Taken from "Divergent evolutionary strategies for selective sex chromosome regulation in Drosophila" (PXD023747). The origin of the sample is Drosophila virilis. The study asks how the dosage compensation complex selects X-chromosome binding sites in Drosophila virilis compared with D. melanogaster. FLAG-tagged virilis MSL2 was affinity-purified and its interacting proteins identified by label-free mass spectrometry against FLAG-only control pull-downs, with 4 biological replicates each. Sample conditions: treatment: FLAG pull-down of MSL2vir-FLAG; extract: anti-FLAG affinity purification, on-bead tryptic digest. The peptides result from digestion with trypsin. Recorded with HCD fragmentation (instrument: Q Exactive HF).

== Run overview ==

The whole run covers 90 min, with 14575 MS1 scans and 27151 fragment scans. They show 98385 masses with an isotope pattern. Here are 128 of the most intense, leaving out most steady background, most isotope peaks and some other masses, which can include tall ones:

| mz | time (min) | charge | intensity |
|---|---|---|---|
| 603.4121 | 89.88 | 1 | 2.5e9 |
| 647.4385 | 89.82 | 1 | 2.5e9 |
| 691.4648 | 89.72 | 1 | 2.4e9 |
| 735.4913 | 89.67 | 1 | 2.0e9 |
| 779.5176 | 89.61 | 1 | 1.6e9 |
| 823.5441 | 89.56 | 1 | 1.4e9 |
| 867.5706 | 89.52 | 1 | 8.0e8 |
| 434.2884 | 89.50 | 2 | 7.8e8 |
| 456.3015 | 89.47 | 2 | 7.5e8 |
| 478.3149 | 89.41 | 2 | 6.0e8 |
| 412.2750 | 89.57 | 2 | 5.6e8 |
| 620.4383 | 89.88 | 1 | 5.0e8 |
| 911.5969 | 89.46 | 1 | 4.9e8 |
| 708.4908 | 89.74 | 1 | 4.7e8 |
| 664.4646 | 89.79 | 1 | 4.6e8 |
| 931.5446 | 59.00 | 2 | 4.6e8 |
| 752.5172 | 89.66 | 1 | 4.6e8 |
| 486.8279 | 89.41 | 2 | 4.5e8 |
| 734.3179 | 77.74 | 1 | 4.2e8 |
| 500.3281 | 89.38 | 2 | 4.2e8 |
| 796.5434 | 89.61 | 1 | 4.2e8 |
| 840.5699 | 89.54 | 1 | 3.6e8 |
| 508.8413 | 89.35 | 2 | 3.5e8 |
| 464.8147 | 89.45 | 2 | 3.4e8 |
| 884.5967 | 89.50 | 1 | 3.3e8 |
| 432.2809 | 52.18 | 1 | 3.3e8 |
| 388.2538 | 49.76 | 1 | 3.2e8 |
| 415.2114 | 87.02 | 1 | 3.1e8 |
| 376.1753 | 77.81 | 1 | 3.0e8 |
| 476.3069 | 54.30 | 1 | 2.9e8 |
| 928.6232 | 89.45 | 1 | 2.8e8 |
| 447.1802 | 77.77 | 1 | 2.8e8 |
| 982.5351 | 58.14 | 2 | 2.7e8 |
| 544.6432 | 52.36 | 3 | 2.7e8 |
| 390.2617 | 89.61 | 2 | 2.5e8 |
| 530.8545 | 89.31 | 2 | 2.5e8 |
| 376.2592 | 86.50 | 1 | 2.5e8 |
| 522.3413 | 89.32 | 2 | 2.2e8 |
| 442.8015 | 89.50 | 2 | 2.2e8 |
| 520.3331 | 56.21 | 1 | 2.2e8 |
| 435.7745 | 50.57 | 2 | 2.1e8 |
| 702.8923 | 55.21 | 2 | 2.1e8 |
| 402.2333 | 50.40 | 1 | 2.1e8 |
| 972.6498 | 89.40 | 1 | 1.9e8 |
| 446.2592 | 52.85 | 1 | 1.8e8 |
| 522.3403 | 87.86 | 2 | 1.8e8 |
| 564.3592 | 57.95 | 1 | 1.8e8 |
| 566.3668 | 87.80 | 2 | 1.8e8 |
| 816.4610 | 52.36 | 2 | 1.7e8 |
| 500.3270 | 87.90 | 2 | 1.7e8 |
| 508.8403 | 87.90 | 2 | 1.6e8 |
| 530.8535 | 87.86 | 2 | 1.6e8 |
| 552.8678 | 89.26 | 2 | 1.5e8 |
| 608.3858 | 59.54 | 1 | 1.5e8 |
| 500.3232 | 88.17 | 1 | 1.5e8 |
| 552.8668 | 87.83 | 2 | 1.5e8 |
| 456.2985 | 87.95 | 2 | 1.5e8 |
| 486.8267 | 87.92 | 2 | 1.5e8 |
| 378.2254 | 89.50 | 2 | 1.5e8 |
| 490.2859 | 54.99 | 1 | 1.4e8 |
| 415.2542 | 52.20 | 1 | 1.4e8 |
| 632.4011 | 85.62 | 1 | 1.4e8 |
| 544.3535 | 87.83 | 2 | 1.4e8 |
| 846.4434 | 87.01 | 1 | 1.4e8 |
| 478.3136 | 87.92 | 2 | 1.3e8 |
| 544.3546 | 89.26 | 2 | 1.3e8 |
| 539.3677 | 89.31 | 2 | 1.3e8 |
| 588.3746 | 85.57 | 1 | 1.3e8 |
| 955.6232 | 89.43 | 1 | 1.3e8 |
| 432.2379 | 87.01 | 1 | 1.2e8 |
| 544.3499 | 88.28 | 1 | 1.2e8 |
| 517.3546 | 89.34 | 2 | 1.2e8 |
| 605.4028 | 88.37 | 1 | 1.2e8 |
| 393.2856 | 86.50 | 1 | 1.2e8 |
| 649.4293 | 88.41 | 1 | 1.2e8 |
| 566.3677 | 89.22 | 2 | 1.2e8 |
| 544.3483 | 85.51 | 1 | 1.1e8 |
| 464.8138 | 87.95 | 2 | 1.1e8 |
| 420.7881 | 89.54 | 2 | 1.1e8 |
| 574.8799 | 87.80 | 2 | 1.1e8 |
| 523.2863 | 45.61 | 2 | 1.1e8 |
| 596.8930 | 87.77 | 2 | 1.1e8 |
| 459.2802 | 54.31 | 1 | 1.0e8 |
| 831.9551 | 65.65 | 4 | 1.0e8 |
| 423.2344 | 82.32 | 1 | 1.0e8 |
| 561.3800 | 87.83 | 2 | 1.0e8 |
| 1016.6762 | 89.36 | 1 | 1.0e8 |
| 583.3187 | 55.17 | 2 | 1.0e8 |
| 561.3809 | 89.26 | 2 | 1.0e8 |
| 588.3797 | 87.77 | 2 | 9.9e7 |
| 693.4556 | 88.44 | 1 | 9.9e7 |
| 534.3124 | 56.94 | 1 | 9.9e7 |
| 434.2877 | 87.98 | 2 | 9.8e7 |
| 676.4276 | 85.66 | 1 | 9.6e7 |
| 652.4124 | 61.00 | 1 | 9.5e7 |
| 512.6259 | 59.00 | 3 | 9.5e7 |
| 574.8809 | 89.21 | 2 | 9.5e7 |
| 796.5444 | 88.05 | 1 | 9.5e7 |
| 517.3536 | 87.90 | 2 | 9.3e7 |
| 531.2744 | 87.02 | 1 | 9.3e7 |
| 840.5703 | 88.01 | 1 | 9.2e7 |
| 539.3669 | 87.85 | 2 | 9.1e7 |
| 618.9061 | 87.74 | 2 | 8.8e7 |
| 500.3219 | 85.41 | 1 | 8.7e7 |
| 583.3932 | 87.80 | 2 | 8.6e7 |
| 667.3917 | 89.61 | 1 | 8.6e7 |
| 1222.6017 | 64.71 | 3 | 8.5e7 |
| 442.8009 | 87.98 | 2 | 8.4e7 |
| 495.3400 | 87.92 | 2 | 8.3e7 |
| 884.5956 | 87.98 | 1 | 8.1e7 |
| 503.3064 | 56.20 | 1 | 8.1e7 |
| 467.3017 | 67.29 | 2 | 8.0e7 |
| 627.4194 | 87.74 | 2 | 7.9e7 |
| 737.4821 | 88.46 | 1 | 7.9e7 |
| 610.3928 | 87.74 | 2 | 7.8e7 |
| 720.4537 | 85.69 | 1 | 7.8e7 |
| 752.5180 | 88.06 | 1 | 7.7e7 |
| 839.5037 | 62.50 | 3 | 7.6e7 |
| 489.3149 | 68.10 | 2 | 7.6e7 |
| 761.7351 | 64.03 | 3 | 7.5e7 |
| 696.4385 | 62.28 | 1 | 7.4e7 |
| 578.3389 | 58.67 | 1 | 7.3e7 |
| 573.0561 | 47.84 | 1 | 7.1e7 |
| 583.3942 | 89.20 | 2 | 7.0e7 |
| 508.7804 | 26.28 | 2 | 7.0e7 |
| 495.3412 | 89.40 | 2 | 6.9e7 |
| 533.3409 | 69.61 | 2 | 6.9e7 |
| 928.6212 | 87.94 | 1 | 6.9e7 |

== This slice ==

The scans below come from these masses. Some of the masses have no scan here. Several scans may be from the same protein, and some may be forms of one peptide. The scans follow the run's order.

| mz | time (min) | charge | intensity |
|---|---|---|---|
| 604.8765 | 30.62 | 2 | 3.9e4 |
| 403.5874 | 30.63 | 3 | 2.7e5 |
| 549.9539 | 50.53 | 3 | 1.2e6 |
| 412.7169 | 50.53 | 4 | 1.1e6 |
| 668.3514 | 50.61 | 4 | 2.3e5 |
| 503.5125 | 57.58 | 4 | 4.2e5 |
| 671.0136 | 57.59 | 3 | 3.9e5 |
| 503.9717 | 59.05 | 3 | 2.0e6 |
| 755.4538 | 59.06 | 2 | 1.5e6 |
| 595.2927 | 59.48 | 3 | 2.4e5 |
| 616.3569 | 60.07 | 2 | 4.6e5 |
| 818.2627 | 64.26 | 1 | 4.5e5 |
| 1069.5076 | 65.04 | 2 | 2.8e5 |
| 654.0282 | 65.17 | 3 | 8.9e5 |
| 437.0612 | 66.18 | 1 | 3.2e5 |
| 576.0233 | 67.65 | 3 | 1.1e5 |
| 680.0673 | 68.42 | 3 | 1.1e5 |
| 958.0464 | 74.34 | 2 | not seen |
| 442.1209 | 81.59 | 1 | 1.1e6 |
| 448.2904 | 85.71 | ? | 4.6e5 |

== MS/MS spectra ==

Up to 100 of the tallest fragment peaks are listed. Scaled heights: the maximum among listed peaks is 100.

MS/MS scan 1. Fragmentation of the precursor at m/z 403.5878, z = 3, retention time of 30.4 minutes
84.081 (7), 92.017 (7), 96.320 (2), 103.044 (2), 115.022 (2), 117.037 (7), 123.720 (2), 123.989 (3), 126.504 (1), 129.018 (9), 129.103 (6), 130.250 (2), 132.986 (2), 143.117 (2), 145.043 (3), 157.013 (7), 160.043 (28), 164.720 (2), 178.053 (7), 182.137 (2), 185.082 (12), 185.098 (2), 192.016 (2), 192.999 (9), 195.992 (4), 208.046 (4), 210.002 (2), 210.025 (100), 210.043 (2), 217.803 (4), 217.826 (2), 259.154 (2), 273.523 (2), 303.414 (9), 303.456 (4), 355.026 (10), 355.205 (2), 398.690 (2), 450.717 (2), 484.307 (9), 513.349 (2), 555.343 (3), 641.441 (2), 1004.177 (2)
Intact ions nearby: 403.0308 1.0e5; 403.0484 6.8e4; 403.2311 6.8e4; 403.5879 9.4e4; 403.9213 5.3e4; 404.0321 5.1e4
Possible identities:
  VAAPTQKPLRK (90%)
Protein: ATP-dependent RNA helicase (Dvir\GJ19298, B4M1G4)
Matched peaks: 84.081 -> imm. K-NH3 | 129.103 -> y1-H2O | 143.117 -> a2 | 484.307 -> y8(2+) | 513.349 -> y4 | 555.343 -> y10(2+) | 641.441 -> y5

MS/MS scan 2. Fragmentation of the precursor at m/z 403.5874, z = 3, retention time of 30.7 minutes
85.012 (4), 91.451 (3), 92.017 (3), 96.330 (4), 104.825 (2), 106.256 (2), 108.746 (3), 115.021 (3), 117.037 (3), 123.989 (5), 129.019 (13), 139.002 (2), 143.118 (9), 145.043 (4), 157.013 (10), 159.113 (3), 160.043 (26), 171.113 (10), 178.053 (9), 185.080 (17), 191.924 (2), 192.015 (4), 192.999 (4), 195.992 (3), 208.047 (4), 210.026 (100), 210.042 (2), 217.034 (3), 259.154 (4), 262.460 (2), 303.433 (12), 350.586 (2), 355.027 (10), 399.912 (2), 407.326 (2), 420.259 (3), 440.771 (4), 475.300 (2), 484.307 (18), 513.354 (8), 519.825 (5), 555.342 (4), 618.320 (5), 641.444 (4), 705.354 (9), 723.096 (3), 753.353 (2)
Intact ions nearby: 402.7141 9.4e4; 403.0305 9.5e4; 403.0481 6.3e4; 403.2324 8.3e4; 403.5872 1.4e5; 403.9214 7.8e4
The same precursor as scan 1 and at about the same time. Recurring here: scan 1's y4, y5, y8(2+) and y10(2+).
Possible identities:
  VAAPTQKPLRK (99%)
Protein: ATP-dependent RNA helicase (Dvir\GJ19298, B4M1G4)
Matched peaks: 143.118 -> a2 | 171.113 -> b2 | 475.300 -> y8-H2O(2+) | 484.307 -> y8(2+) | 513.354 -> y4 | 519.825 -> y9(2+) | 555.342 -> y10(2+) | 641.444 -> y5

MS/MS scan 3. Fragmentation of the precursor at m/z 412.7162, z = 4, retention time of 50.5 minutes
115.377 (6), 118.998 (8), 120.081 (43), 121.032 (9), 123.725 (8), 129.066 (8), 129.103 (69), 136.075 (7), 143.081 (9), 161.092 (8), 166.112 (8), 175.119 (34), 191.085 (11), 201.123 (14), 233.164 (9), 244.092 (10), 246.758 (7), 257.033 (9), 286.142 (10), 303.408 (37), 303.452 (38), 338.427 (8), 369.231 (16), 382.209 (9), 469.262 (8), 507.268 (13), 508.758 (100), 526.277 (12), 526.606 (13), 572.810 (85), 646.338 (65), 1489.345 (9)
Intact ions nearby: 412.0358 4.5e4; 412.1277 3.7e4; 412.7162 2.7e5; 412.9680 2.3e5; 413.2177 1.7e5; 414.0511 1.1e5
Possible identities:
  AGDLFKAQLDEERR (99%)
Protein: ATP-dependent RNA helicase (Dvir\GJ19298, B4M1G4)
Matched peaks: 120.081 -> imm. F | 129.066 -> b2 | 166.112 -> y2(2+) | 175.119 -> y1 | 244.092 -> b3 | 286.142 -> GDL internal | 382.209 -> y9(3+) | 507.268 -> y12(3+) | 508.758 -> y8(2+) | 526.277 -> y13(3+) | 572.810 -> y9(2+) | 646.338 -> y10(2+)

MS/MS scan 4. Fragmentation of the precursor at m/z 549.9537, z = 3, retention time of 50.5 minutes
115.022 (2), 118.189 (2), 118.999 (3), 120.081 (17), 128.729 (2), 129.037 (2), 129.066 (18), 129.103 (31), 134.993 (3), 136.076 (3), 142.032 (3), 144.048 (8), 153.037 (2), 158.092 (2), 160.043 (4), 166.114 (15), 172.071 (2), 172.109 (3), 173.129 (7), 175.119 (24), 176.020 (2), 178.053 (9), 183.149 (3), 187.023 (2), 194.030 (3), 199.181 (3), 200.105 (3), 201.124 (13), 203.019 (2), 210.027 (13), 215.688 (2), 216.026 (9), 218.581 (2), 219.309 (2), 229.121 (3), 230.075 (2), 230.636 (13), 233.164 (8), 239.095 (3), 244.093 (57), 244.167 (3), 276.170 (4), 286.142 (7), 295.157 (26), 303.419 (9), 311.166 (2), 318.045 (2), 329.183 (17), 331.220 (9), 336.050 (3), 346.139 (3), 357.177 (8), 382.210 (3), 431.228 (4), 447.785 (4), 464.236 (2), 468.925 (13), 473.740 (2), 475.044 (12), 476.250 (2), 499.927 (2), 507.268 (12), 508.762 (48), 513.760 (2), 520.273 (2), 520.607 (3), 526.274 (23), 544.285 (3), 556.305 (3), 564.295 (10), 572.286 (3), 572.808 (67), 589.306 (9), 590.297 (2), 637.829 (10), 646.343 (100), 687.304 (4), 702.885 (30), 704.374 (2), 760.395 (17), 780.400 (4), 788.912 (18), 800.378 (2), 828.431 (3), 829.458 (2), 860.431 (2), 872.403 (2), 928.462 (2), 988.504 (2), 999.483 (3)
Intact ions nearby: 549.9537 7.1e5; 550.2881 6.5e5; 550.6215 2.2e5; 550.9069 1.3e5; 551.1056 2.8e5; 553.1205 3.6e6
The same neutral mass as scan 3, in a different charge state and at about the same time. Recurring here: scan 3's b3, y1, y2(2+), y8(2+), y9(2+), y10(2+), y12(3+) and y13(3+).
Possible identities:
  AGDLFKAQLDEERR (99%)
Protein: ATP-dependent RNA helicase (Dvir\GJ19298, B4M1G4)
Matched peaks: 120.081 -> imm. F | 129.066 -> b2 | 158.092 -> y1-NH3 | 166.114 -> y2(2+) | 172.109 -> AQ-CO internal | 175.119 -> y1 | 200.105 -> AQ internal | 201.124 -> DL-CO internal | 229.121 -> DL internal | 230.636 -> y3(2+) | 244.093 -> b3 | 276.170 -> FK internal | 286.142 -> GDL internal | 295.157 -> y4(2+) | 329.183 -> a4 | 331.220 -> y2 | 357.177 -> b4 | 464.236 -> y7-H2O(2+) | 468.925 -> y11(3+) | 507.268 -> y12(3+) | 508.762 -> y8(2+) | 526.274 -> y13(3+) | 544.285 -> precursor-NH3(3+) | 564.295 -> y9-NH3(2+) | 572.286 -> y4-NH3 | 572.808 -> y9(2+) | 589.306 -> y4 | 637.829 -> y10-NH3(2+) | 646.343 -> y10(2+) | 687.304 -> y5-NH3 | 702.885 -> y11(2+) | 760.395 -> y12(2+) | 780.400 -> y13-NH3(2+) | 788.912 -> y13(2+) | 999.483 -> y8-NH3

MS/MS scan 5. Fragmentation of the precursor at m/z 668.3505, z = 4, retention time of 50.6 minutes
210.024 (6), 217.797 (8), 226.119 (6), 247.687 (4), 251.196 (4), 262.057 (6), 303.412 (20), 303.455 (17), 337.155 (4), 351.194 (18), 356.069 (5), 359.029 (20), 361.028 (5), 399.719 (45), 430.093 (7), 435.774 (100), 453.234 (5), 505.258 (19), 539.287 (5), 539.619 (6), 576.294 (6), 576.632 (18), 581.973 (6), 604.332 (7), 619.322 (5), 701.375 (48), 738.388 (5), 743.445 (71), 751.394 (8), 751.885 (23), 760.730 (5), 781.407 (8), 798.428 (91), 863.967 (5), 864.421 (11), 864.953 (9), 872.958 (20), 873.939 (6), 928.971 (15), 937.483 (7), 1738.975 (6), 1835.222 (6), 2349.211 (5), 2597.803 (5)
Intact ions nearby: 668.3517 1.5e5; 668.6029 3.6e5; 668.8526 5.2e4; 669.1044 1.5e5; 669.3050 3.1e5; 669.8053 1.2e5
Possible identities:
  QLVEAIDKHRAEEPQQPPVAMQR (90%)
Protein: ATP-dependent RNA helicase (Dvir\GJ19298, B4M1G4)
Matched peaks: 226.119 -> PQ internal | 351.194 -> y6(2+) | 399.719 -> y7(2+) | 453.234 -> b4-NH3 | 505.258 -> y4 | 539.619 -> b14(3+) | 576.294 -> y10(2+) | 604.332 -> y5 | 701.375 -> y6 | 751.394 -> b7-H2O | 751.885 -> b13-NH3(2+) | 781.407 -> y7-NH3 | 798.428 -> y7 | 872.958 -> b15(2+)

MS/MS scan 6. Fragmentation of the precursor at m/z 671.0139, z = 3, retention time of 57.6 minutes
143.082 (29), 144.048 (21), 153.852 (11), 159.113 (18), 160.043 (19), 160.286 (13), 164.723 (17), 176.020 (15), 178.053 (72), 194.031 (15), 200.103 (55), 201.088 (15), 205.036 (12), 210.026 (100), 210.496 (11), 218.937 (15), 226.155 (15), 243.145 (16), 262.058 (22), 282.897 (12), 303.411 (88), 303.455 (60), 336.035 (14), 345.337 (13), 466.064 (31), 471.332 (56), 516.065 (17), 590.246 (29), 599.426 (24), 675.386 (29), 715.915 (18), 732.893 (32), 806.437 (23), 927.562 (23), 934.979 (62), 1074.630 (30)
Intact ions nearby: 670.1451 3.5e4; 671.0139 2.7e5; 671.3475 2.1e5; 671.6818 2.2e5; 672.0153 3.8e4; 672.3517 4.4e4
Possible identities:
  AAGAEFDFQFNVDKPKVK (99%)
Protein: ATP-dependent RNA helicase (Dvir\GJ19298, B4M1G4)
Matched peaks: 143.082 -> b2 | 200.103 -> b3 | 471.332 -> y4 | 599.426 -> y5 | 675.386 -> y11(2+) | 732.893 -> y12(2+) | 806.437 -> y13(2+) | 927.562 -> y8 | 934.979 -> y16(2+) | 1074.630 -> y9

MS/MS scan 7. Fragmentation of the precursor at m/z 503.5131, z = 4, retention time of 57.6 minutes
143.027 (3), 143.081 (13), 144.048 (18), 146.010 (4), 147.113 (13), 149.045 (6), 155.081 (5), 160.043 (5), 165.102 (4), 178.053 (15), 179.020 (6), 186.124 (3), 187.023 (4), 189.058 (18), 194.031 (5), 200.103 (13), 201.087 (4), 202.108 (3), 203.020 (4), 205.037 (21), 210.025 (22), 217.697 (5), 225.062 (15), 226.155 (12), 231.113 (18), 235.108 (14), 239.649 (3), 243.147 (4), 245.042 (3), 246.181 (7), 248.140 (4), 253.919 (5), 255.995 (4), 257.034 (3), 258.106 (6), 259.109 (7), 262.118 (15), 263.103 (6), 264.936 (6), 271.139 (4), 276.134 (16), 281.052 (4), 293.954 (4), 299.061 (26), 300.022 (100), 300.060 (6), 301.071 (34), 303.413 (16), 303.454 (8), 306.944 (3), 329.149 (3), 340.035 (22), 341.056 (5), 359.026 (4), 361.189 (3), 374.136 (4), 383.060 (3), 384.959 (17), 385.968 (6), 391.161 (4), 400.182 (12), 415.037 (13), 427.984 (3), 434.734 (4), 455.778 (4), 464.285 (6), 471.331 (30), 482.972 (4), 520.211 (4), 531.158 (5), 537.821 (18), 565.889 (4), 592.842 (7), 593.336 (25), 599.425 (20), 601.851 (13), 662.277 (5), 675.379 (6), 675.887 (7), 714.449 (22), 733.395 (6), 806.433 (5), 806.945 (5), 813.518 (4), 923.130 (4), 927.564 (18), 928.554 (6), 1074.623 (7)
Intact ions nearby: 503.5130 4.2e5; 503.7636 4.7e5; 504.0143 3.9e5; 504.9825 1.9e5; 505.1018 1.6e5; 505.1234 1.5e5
Same neutral mass as scan 6, in a different charge state and at about the same time. Recurring here: that scan's b2, b3, y4, y5, y8, y9, y11(2+) and y13(2+).
Possible identities:
  AAGAEFDFQFNVDKPKVK (99%)
Protein: ATP-dependent RNA helicase (Dvir\GJ19298, B4M1G4)
Matched peaks: 143.081 -> b2 | 147.113 -> y1 | 200.103 -> b3 | 243.147 -> a4 | 246.181 -> y2 | 258.106 -> GAE internal | 271.139 -> b4 | 329.149 -> NVD internal | 361.189 -> FNV internal | 391.161 -> DFQ internal | 400.182 -> b5 | 455.778 -> y8-NH3(2+) | 464.285 -> y8(2+) | 471.331 -> y4 | 537.821 -> y9(2+) | 592.842 -> y10-H2O(2+) | 593.336 -> y10-NH3(2+) | 599.425 -> y5 | 601.851 -> y10(2+) | 662.277 -> b7 | 675.379 -> y11(2+) | 675.887 -> y11(2+) isotope | 714.449 -> y6 | 806.433 -> y13(2+) | 813.518 -> y7 | 927.564 -> y8 | 1074.623 -> y9

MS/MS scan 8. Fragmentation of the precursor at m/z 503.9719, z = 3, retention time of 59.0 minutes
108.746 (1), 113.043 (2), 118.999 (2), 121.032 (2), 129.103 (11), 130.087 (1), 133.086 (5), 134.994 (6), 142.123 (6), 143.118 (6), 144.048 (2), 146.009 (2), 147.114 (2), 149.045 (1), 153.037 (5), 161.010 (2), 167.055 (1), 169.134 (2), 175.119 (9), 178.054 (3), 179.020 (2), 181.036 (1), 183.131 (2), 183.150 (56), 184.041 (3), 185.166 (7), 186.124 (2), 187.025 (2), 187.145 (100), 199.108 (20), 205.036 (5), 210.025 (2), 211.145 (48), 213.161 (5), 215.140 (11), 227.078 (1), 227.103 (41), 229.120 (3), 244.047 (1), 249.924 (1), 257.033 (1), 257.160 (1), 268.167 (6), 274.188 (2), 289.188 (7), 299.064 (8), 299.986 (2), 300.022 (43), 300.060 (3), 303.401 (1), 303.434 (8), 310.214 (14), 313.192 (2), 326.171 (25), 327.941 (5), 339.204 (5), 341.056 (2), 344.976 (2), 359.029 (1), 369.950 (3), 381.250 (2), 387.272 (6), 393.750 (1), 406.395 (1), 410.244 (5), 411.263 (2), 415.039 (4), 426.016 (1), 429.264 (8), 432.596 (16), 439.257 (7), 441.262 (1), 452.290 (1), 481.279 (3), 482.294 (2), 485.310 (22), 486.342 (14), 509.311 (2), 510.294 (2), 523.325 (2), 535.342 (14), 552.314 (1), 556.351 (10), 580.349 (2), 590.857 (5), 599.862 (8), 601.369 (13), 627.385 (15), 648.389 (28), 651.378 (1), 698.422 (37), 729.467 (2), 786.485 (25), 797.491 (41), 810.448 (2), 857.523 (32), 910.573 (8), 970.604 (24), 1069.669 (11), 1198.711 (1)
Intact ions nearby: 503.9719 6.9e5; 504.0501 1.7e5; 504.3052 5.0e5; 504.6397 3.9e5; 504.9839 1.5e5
Possible identities:
  TIPEVLAGKDVLVR (99%)
Protein: ATP-dependent RNA helicase (Dvir\GJ19298, B4M1G4)
Matched peaks: 175.119 -> y1 | 187.145 -> a2 | 215.140 -> b2 | 257.160 -> y2-NH3 | 274.188 -> y2 | 326.171 -> PEV internal | 387.272 -> y3 | 393.750 -> y7(2+) | 429.264 -> y8(2+) | 432.596 -> y12(3+) | 439.257 -> IPEV internal | 486.342 -> y4 | 510.294 -> PEVLA internal | 535.342 -> y10(2+) | 590.857 -> y11-H2O(2+) | 599.862 -> y11(2+) | 601.369 -> y5 | 648.389 -> y12(2+) | 729.467 -> y6 | 786.485 -> y7 | 857.523 -> y8 | 970.604 -> y9 | 1069.669 -> y10 | 1198.711 -> y11

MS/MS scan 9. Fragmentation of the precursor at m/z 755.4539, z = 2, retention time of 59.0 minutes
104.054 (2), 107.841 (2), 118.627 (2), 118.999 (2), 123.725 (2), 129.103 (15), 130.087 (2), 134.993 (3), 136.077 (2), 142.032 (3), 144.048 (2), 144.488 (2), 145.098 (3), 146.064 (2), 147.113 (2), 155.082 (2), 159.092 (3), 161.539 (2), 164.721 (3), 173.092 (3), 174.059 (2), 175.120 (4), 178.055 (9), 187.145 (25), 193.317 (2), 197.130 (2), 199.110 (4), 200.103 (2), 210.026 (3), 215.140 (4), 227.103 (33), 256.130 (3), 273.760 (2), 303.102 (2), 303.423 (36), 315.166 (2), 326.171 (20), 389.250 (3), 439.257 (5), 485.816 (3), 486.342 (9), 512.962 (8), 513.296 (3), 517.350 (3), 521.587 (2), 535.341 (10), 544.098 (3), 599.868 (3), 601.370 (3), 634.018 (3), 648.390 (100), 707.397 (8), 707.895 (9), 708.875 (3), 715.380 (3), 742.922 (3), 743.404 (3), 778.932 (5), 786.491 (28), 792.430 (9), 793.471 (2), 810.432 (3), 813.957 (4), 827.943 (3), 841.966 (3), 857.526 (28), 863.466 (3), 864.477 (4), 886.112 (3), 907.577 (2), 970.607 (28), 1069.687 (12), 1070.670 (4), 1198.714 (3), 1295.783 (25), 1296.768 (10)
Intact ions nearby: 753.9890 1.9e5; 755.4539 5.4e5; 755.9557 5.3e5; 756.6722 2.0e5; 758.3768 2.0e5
Same neutral mass as scan 8, in a different charge state and at about the same time. Recurring here: scan 8's y7, y8, y9, y10, y10(2+), y11, y11(2+) and y12(2+).
Possible identities:
  TIPEVLAGKDVLVR (99%)
Protein: ATP-dependent RNA helicase (Dvir\GJ19298, B4M1G4)
Matched peaks: 175.120 -> y1 | 187.145 -> a2 | 197.130 -> b2-H2O | 199.110 -> PE-CO internal | 215.140 -> b2 | 227.103 -> PE internal | 326.171 -> PEV internal | 439.257 -> IPEV internal | 486.342 -> y4 | 535.341 -> y10(2+) | 599.868 -> y11(2+) | 601.370 -> y5 | 648.390 -> y12(2+) | 786.491 -> y7 | 857.526 -> y8 | 970.607 -> y9 | 1069.687 -> y10 | 1198.714 -> y11 | 1295.783 -> y12

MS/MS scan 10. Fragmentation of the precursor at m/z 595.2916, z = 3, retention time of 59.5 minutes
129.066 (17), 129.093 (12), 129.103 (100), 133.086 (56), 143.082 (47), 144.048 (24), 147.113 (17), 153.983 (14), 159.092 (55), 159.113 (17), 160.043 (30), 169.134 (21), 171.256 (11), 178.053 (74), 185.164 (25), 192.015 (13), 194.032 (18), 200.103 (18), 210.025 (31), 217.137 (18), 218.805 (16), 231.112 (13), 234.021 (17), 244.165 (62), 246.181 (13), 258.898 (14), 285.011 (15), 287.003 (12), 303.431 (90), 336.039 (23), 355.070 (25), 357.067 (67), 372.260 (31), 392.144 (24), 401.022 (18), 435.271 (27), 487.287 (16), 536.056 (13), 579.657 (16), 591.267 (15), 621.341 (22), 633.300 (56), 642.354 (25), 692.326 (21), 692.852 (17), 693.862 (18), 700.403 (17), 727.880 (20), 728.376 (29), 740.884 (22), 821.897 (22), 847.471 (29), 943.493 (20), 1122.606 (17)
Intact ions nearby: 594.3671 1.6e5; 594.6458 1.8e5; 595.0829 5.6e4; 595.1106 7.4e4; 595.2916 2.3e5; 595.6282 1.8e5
Against scan 6, this peptide measures about 227.17 Da lighter. Shared peaks include that scan's b2 and b3. Shifted by that mass, divided by the ion's charge: scan 6's y4 to 244.165 (y2 here), y5 to 372.260 (y3 here), y8 to 700.403 (y6 here), y9 to 847.471 (y7 here), y13(2+) to 692.852 (y11(2+) here).
Possible identities:
  AAGAEFDFQFNVDKPK (99%)
Protein: ATP-dependent RNA helicase (Dvir\GJ19298, B4M1G4)
Matched peaks: 129.103 -> y1-H2O | 143.082 -> b2 | 147.113 -> y1 | 200.103 -> b3 | 244.165 -> y2 | 372.260 -> y3 | 487.287 -> y4 | 692.852 -> y11(2+) | 700.403 -> y6 | 847.471 -> y7 | 1122.606 -> y9

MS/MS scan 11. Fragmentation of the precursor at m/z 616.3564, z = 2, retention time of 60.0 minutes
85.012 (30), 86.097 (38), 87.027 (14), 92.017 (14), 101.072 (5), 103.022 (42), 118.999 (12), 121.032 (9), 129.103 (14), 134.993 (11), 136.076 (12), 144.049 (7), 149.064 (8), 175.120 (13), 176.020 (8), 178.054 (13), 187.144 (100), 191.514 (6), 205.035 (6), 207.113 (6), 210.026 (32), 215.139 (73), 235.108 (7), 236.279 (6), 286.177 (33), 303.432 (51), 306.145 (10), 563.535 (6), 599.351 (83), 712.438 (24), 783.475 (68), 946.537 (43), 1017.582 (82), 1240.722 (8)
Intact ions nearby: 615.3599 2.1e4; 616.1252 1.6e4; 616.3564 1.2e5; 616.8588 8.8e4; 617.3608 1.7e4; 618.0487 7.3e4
Possible identities:
  TLAYALPVVER (99%)
Protein: ATP-dependent RNA helicase (Dvir\GJ19298, B4M1G4)
Matched peaks: 86.097 -> imm. L/I | 136.076 -> imm. Y | 175.120 -> y1 | 187.144 -> a2 | 207.113 -> AY-CO internal | 215.139 -> b2 | 235.108 -> AY internal | 286.177 -> b3 | 306.145 -> AYA internal | 599.351 -> y5 | 712.438 -> y6 | 783.475 -> y7 | 946.537 -> y8 | 1017.582 -> y9

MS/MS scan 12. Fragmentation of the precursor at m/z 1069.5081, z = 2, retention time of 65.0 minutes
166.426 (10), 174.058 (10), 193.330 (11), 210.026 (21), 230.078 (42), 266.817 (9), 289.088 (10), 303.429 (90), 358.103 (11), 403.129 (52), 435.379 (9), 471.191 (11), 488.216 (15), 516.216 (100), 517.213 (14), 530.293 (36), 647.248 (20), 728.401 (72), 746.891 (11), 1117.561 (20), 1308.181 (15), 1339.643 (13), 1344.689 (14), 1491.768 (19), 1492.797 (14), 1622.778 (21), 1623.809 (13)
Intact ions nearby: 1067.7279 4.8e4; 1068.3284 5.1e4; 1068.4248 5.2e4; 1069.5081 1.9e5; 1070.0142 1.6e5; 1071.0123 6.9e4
Possible identities:
  (ac)-MDNIMFNIC(cam)TKPTPNTAK (99%)
Protein: ATP-dependent RNA helicase (Dvir\GJ19298, B4M1G4)
Matched peaks: 174.058 -> b1 | 230.078 -> DN internal | 289.088 -> b2 | 403.129 -> b3 | 488.216 -> a4 | 516.216 -> b4 | 530.293 -> y5 | 647.248 -> b5 | 728.401 -> y7 | 1117.561 -> y10 | 1344.689 -> y12 | 1491.768 -> y13 | 1622.778 -> y14

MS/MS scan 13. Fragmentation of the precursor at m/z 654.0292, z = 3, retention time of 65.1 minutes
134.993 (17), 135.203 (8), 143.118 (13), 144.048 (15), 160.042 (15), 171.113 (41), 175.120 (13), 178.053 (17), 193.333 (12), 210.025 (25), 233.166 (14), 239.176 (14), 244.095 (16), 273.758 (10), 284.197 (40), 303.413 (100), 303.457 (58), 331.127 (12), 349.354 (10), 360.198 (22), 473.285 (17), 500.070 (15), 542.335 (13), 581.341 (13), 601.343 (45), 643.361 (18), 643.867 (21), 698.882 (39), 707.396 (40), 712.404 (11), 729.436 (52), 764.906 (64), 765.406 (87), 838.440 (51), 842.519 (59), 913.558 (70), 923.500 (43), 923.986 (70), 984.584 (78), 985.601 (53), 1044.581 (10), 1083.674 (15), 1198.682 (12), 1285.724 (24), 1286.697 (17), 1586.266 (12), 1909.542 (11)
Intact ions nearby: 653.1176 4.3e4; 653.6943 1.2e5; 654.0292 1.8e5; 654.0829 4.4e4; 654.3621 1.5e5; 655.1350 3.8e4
Possible identities:
  IGLFDQSDVAALKQLGQR as its M+1 isotope (99%)
Protein: ATP-dependent RNA helicase (Dvir\GJ19298, B4M1G4)
Matched peaks: 143.118 -> a2 | 171.113 -> b2 | 175.120 -> y1 | 244.095 -> DQ internal | 284.197 -> b3 | 331.127 -> DQS internal | 360.198 -> y3 | 473.285 -> y4 | 542.335 -> y10(2+) | 601.343 -> y5 | 643.361 -> y12(2+) | 643.867 -> y12(2+) isotope | 698.882 -> y13-NH3(2+) | 707.396 -> y13(2+) | 712.404 -> y6-NH3 | 729.436 -> y6 | 764.906 -> y14(2+) | 765.406 -> y14(2+) isotope | 838.440 -> y15(2+) | 842.519 -> y7 | 913.558 -> y8 | 923.500 -> y17(2+) | 984.584 -> y9 | 1083.674 -> y10 | 1198.682 -> y11 | 1285.724 -> y12

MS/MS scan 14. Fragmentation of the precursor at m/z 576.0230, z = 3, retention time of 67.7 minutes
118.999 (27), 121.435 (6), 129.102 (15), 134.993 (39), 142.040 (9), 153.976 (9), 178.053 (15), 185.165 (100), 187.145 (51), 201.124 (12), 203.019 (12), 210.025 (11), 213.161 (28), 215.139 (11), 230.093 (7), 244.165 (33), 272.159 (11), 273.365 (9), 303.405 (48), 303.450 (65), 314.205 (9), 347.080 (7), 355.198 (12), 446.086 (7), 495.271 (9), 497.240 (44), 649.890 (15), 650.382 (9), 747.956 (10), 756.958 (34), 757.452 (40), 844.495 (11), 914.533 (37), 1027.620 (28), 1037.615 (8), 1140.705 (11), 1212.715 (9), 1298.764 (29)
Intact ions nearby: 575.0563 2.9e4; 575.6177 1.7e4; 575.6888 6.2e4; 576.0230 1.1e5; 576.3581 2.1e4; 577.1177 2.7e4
Possible identities:
  LVTISALLAKELAASPK as its M+1 isotope (90%)
Protein: ATP-dependent RNA helicase (Dvir\GJ19298, B4M1G4)
Matched peaks: 129.102 -> y1-H2O | 185.165 -> a2 | 213.161 -> b2 | 244.165 -> y2 | 272.159 -> ISA internal | 314.205 -> b3 | 649.890 -> y13(2+) | 747.956 -> y15-H2O(2+) | 756.958 -> y15(2+) | 914.533 -> y9 | 1027.620 -> y10 | 1140.705 -> y11 | 1298.764 -> y13

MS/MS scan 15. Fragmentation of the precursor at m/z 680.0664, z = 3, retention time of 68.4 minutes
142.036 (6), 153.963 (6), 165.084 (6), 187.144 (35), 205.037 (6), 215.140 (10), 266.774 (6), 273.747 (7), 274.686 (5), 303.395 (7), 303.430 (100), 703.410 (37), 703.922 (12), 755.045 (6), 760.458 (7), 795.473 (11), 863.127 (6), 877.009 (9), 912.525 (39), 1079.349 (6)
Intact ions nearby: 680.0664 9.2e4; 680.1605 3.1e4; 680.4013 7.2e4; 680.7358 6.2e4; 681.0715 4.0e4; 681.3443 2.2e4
Possible identities:
  TLAYALPVVERLQAQLPR (60%)
Protein: ATP-dependent RNA helicase (Dvir\GJ19298, B4M1G4), if the peptide is right
Matched peaks: 187.144 -> a2 | 215.140 -> b2 | 703.410 -> y12(2+) | 795.473 -> y14(2+) | 877.009 -> y15(2+) | 912.525 -> y16(2+)

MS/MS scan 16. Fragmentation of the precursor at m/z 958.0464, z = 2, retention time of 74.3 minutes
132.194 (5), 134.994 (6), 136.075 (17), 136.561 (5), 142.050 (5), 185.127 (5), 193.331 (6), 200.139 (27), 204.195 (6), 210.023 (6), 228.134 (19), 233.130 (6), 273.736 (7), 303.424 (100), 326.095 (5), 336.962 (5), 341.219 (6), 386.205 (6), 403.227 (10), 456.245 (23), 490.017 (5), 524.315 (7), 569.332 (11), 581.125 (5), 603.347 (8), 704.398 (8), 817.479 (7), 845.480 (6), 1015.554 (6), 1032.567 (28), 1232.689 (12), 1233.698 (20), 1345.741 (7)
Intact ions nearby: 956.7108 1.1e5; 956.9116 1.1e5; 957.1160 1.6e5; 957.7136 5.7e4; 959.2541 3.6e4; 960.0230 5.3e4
Possible identities:
  NLLDLLSISQLTTVQQK as its M+1 isotope (99%)
Protein: ATP-dependent RNA helicase (Dvir\GJ19298, B4M1G4)
Matched peaks: 200.139 -> a2 | 228.134 -> b2 | 341.219 -> b3 | 386.205 -> y3-NH3 | 403.227 -> y3 | 456.245 -> b4 | 569.332 -> b5 | 603.347 -> y5 | 704.398 -> y6 | 817.479 -> y7 | 1015.554 -> y9-NH3 | 1032.567 -> y9 | 1232.689 -> y11 | 1233.698 -> y11 isotope

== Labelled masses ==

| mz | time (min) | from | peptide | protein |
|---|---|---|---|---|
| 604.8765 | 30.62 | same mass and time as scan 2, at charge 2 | VAAPTQKPLRK | ATP-dependent RNA helicase (B4M1G4) |
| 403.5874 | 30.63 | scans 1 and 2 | VAAPTQKPLRK | ATP-dependent RNA helicase (B4M1G4) |
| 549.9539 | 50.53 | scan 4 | AGDLFKAQLDEERR | ATP-dependent RNA helicase (B4M1G4) |
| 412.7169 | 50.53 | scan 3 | AGDLFKAQLDEERR | ATP-dependent RNA helicase (B4M1G4) |
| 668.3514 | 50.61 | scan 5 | QLVEAIDKHRAEEPQQPPVAMQR | ATP-dependent RNA helicase (B4M1G4) |
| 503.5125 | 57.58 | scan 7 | AAGAEFDFQFNVDKPKVK | ATP-dependent RNA helicase (B4M1G4) |
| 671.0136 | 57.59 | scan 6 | AAGAEFDFQFNVDKPKVK | ATP-dependent RNA helicase (B4M1G4) |
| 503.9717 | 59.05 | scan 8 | TIPEVLAGKDVLVR | ATP-dependent RNA helicase (B4M1G4) |
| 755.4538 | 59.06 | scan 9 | TIPEVLAGKDVLVR | ATP-dependent RNA helicase (B4M1G4) |
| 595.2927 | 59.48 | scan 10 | AAGAEFDFQFNVDKPK | ATP-dependent RNA helicase (B4M1G4) |
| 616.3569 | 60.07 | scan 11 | TLAYALPVVER | ATP-dependent RNA helicase (B4M1G4) |
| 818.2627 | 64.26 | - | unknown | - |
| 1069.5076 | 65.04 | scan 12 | (ac)-MDNIMFNIC(cam)TKPTPNTAK | ATP-dependent RNA helicase (B4M1G4) |
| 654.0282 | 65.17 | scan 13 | IGLFDQSDVAALKQLGQR as its M+1 isotope | ATP-dependent RNA helicase (B4M1G4) |
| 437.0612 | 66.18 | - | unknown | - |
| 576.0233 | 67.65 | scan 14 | LVTISALLAKELAASPK as its M+1 isotope | ATP-dependent RNA helicase (B4M1G4) |
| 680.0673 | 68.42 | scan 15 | TLAYALPVVERLQAQLPR (uncertain) | ATP-dependent RNA helicase (B4M1G4), if the peptide is right |
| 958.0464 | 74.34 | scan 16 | NLLDLLSISQLTTVQQK as its M+1 isotope | ATP-dependent RNA helicase (B4M1G4) |
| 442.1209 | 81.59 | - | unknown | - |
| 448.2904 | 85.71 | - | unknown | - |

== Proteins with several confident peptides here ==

- Scans 1, 2, 3, 4, 5, 6, 7, 8, 9, 10, 11, 12, 13, 14 and 16: 11 peptides of ATP-dependent RNA helicase (Dvir\GJ19298, B4M1G4). These scans cover residues 1-18, 20-30, 34-51, 181-194, 232-249, 276-306, 314-324, 436-458 and 543-559 of its 914 residues. Scan 15 may belong here too.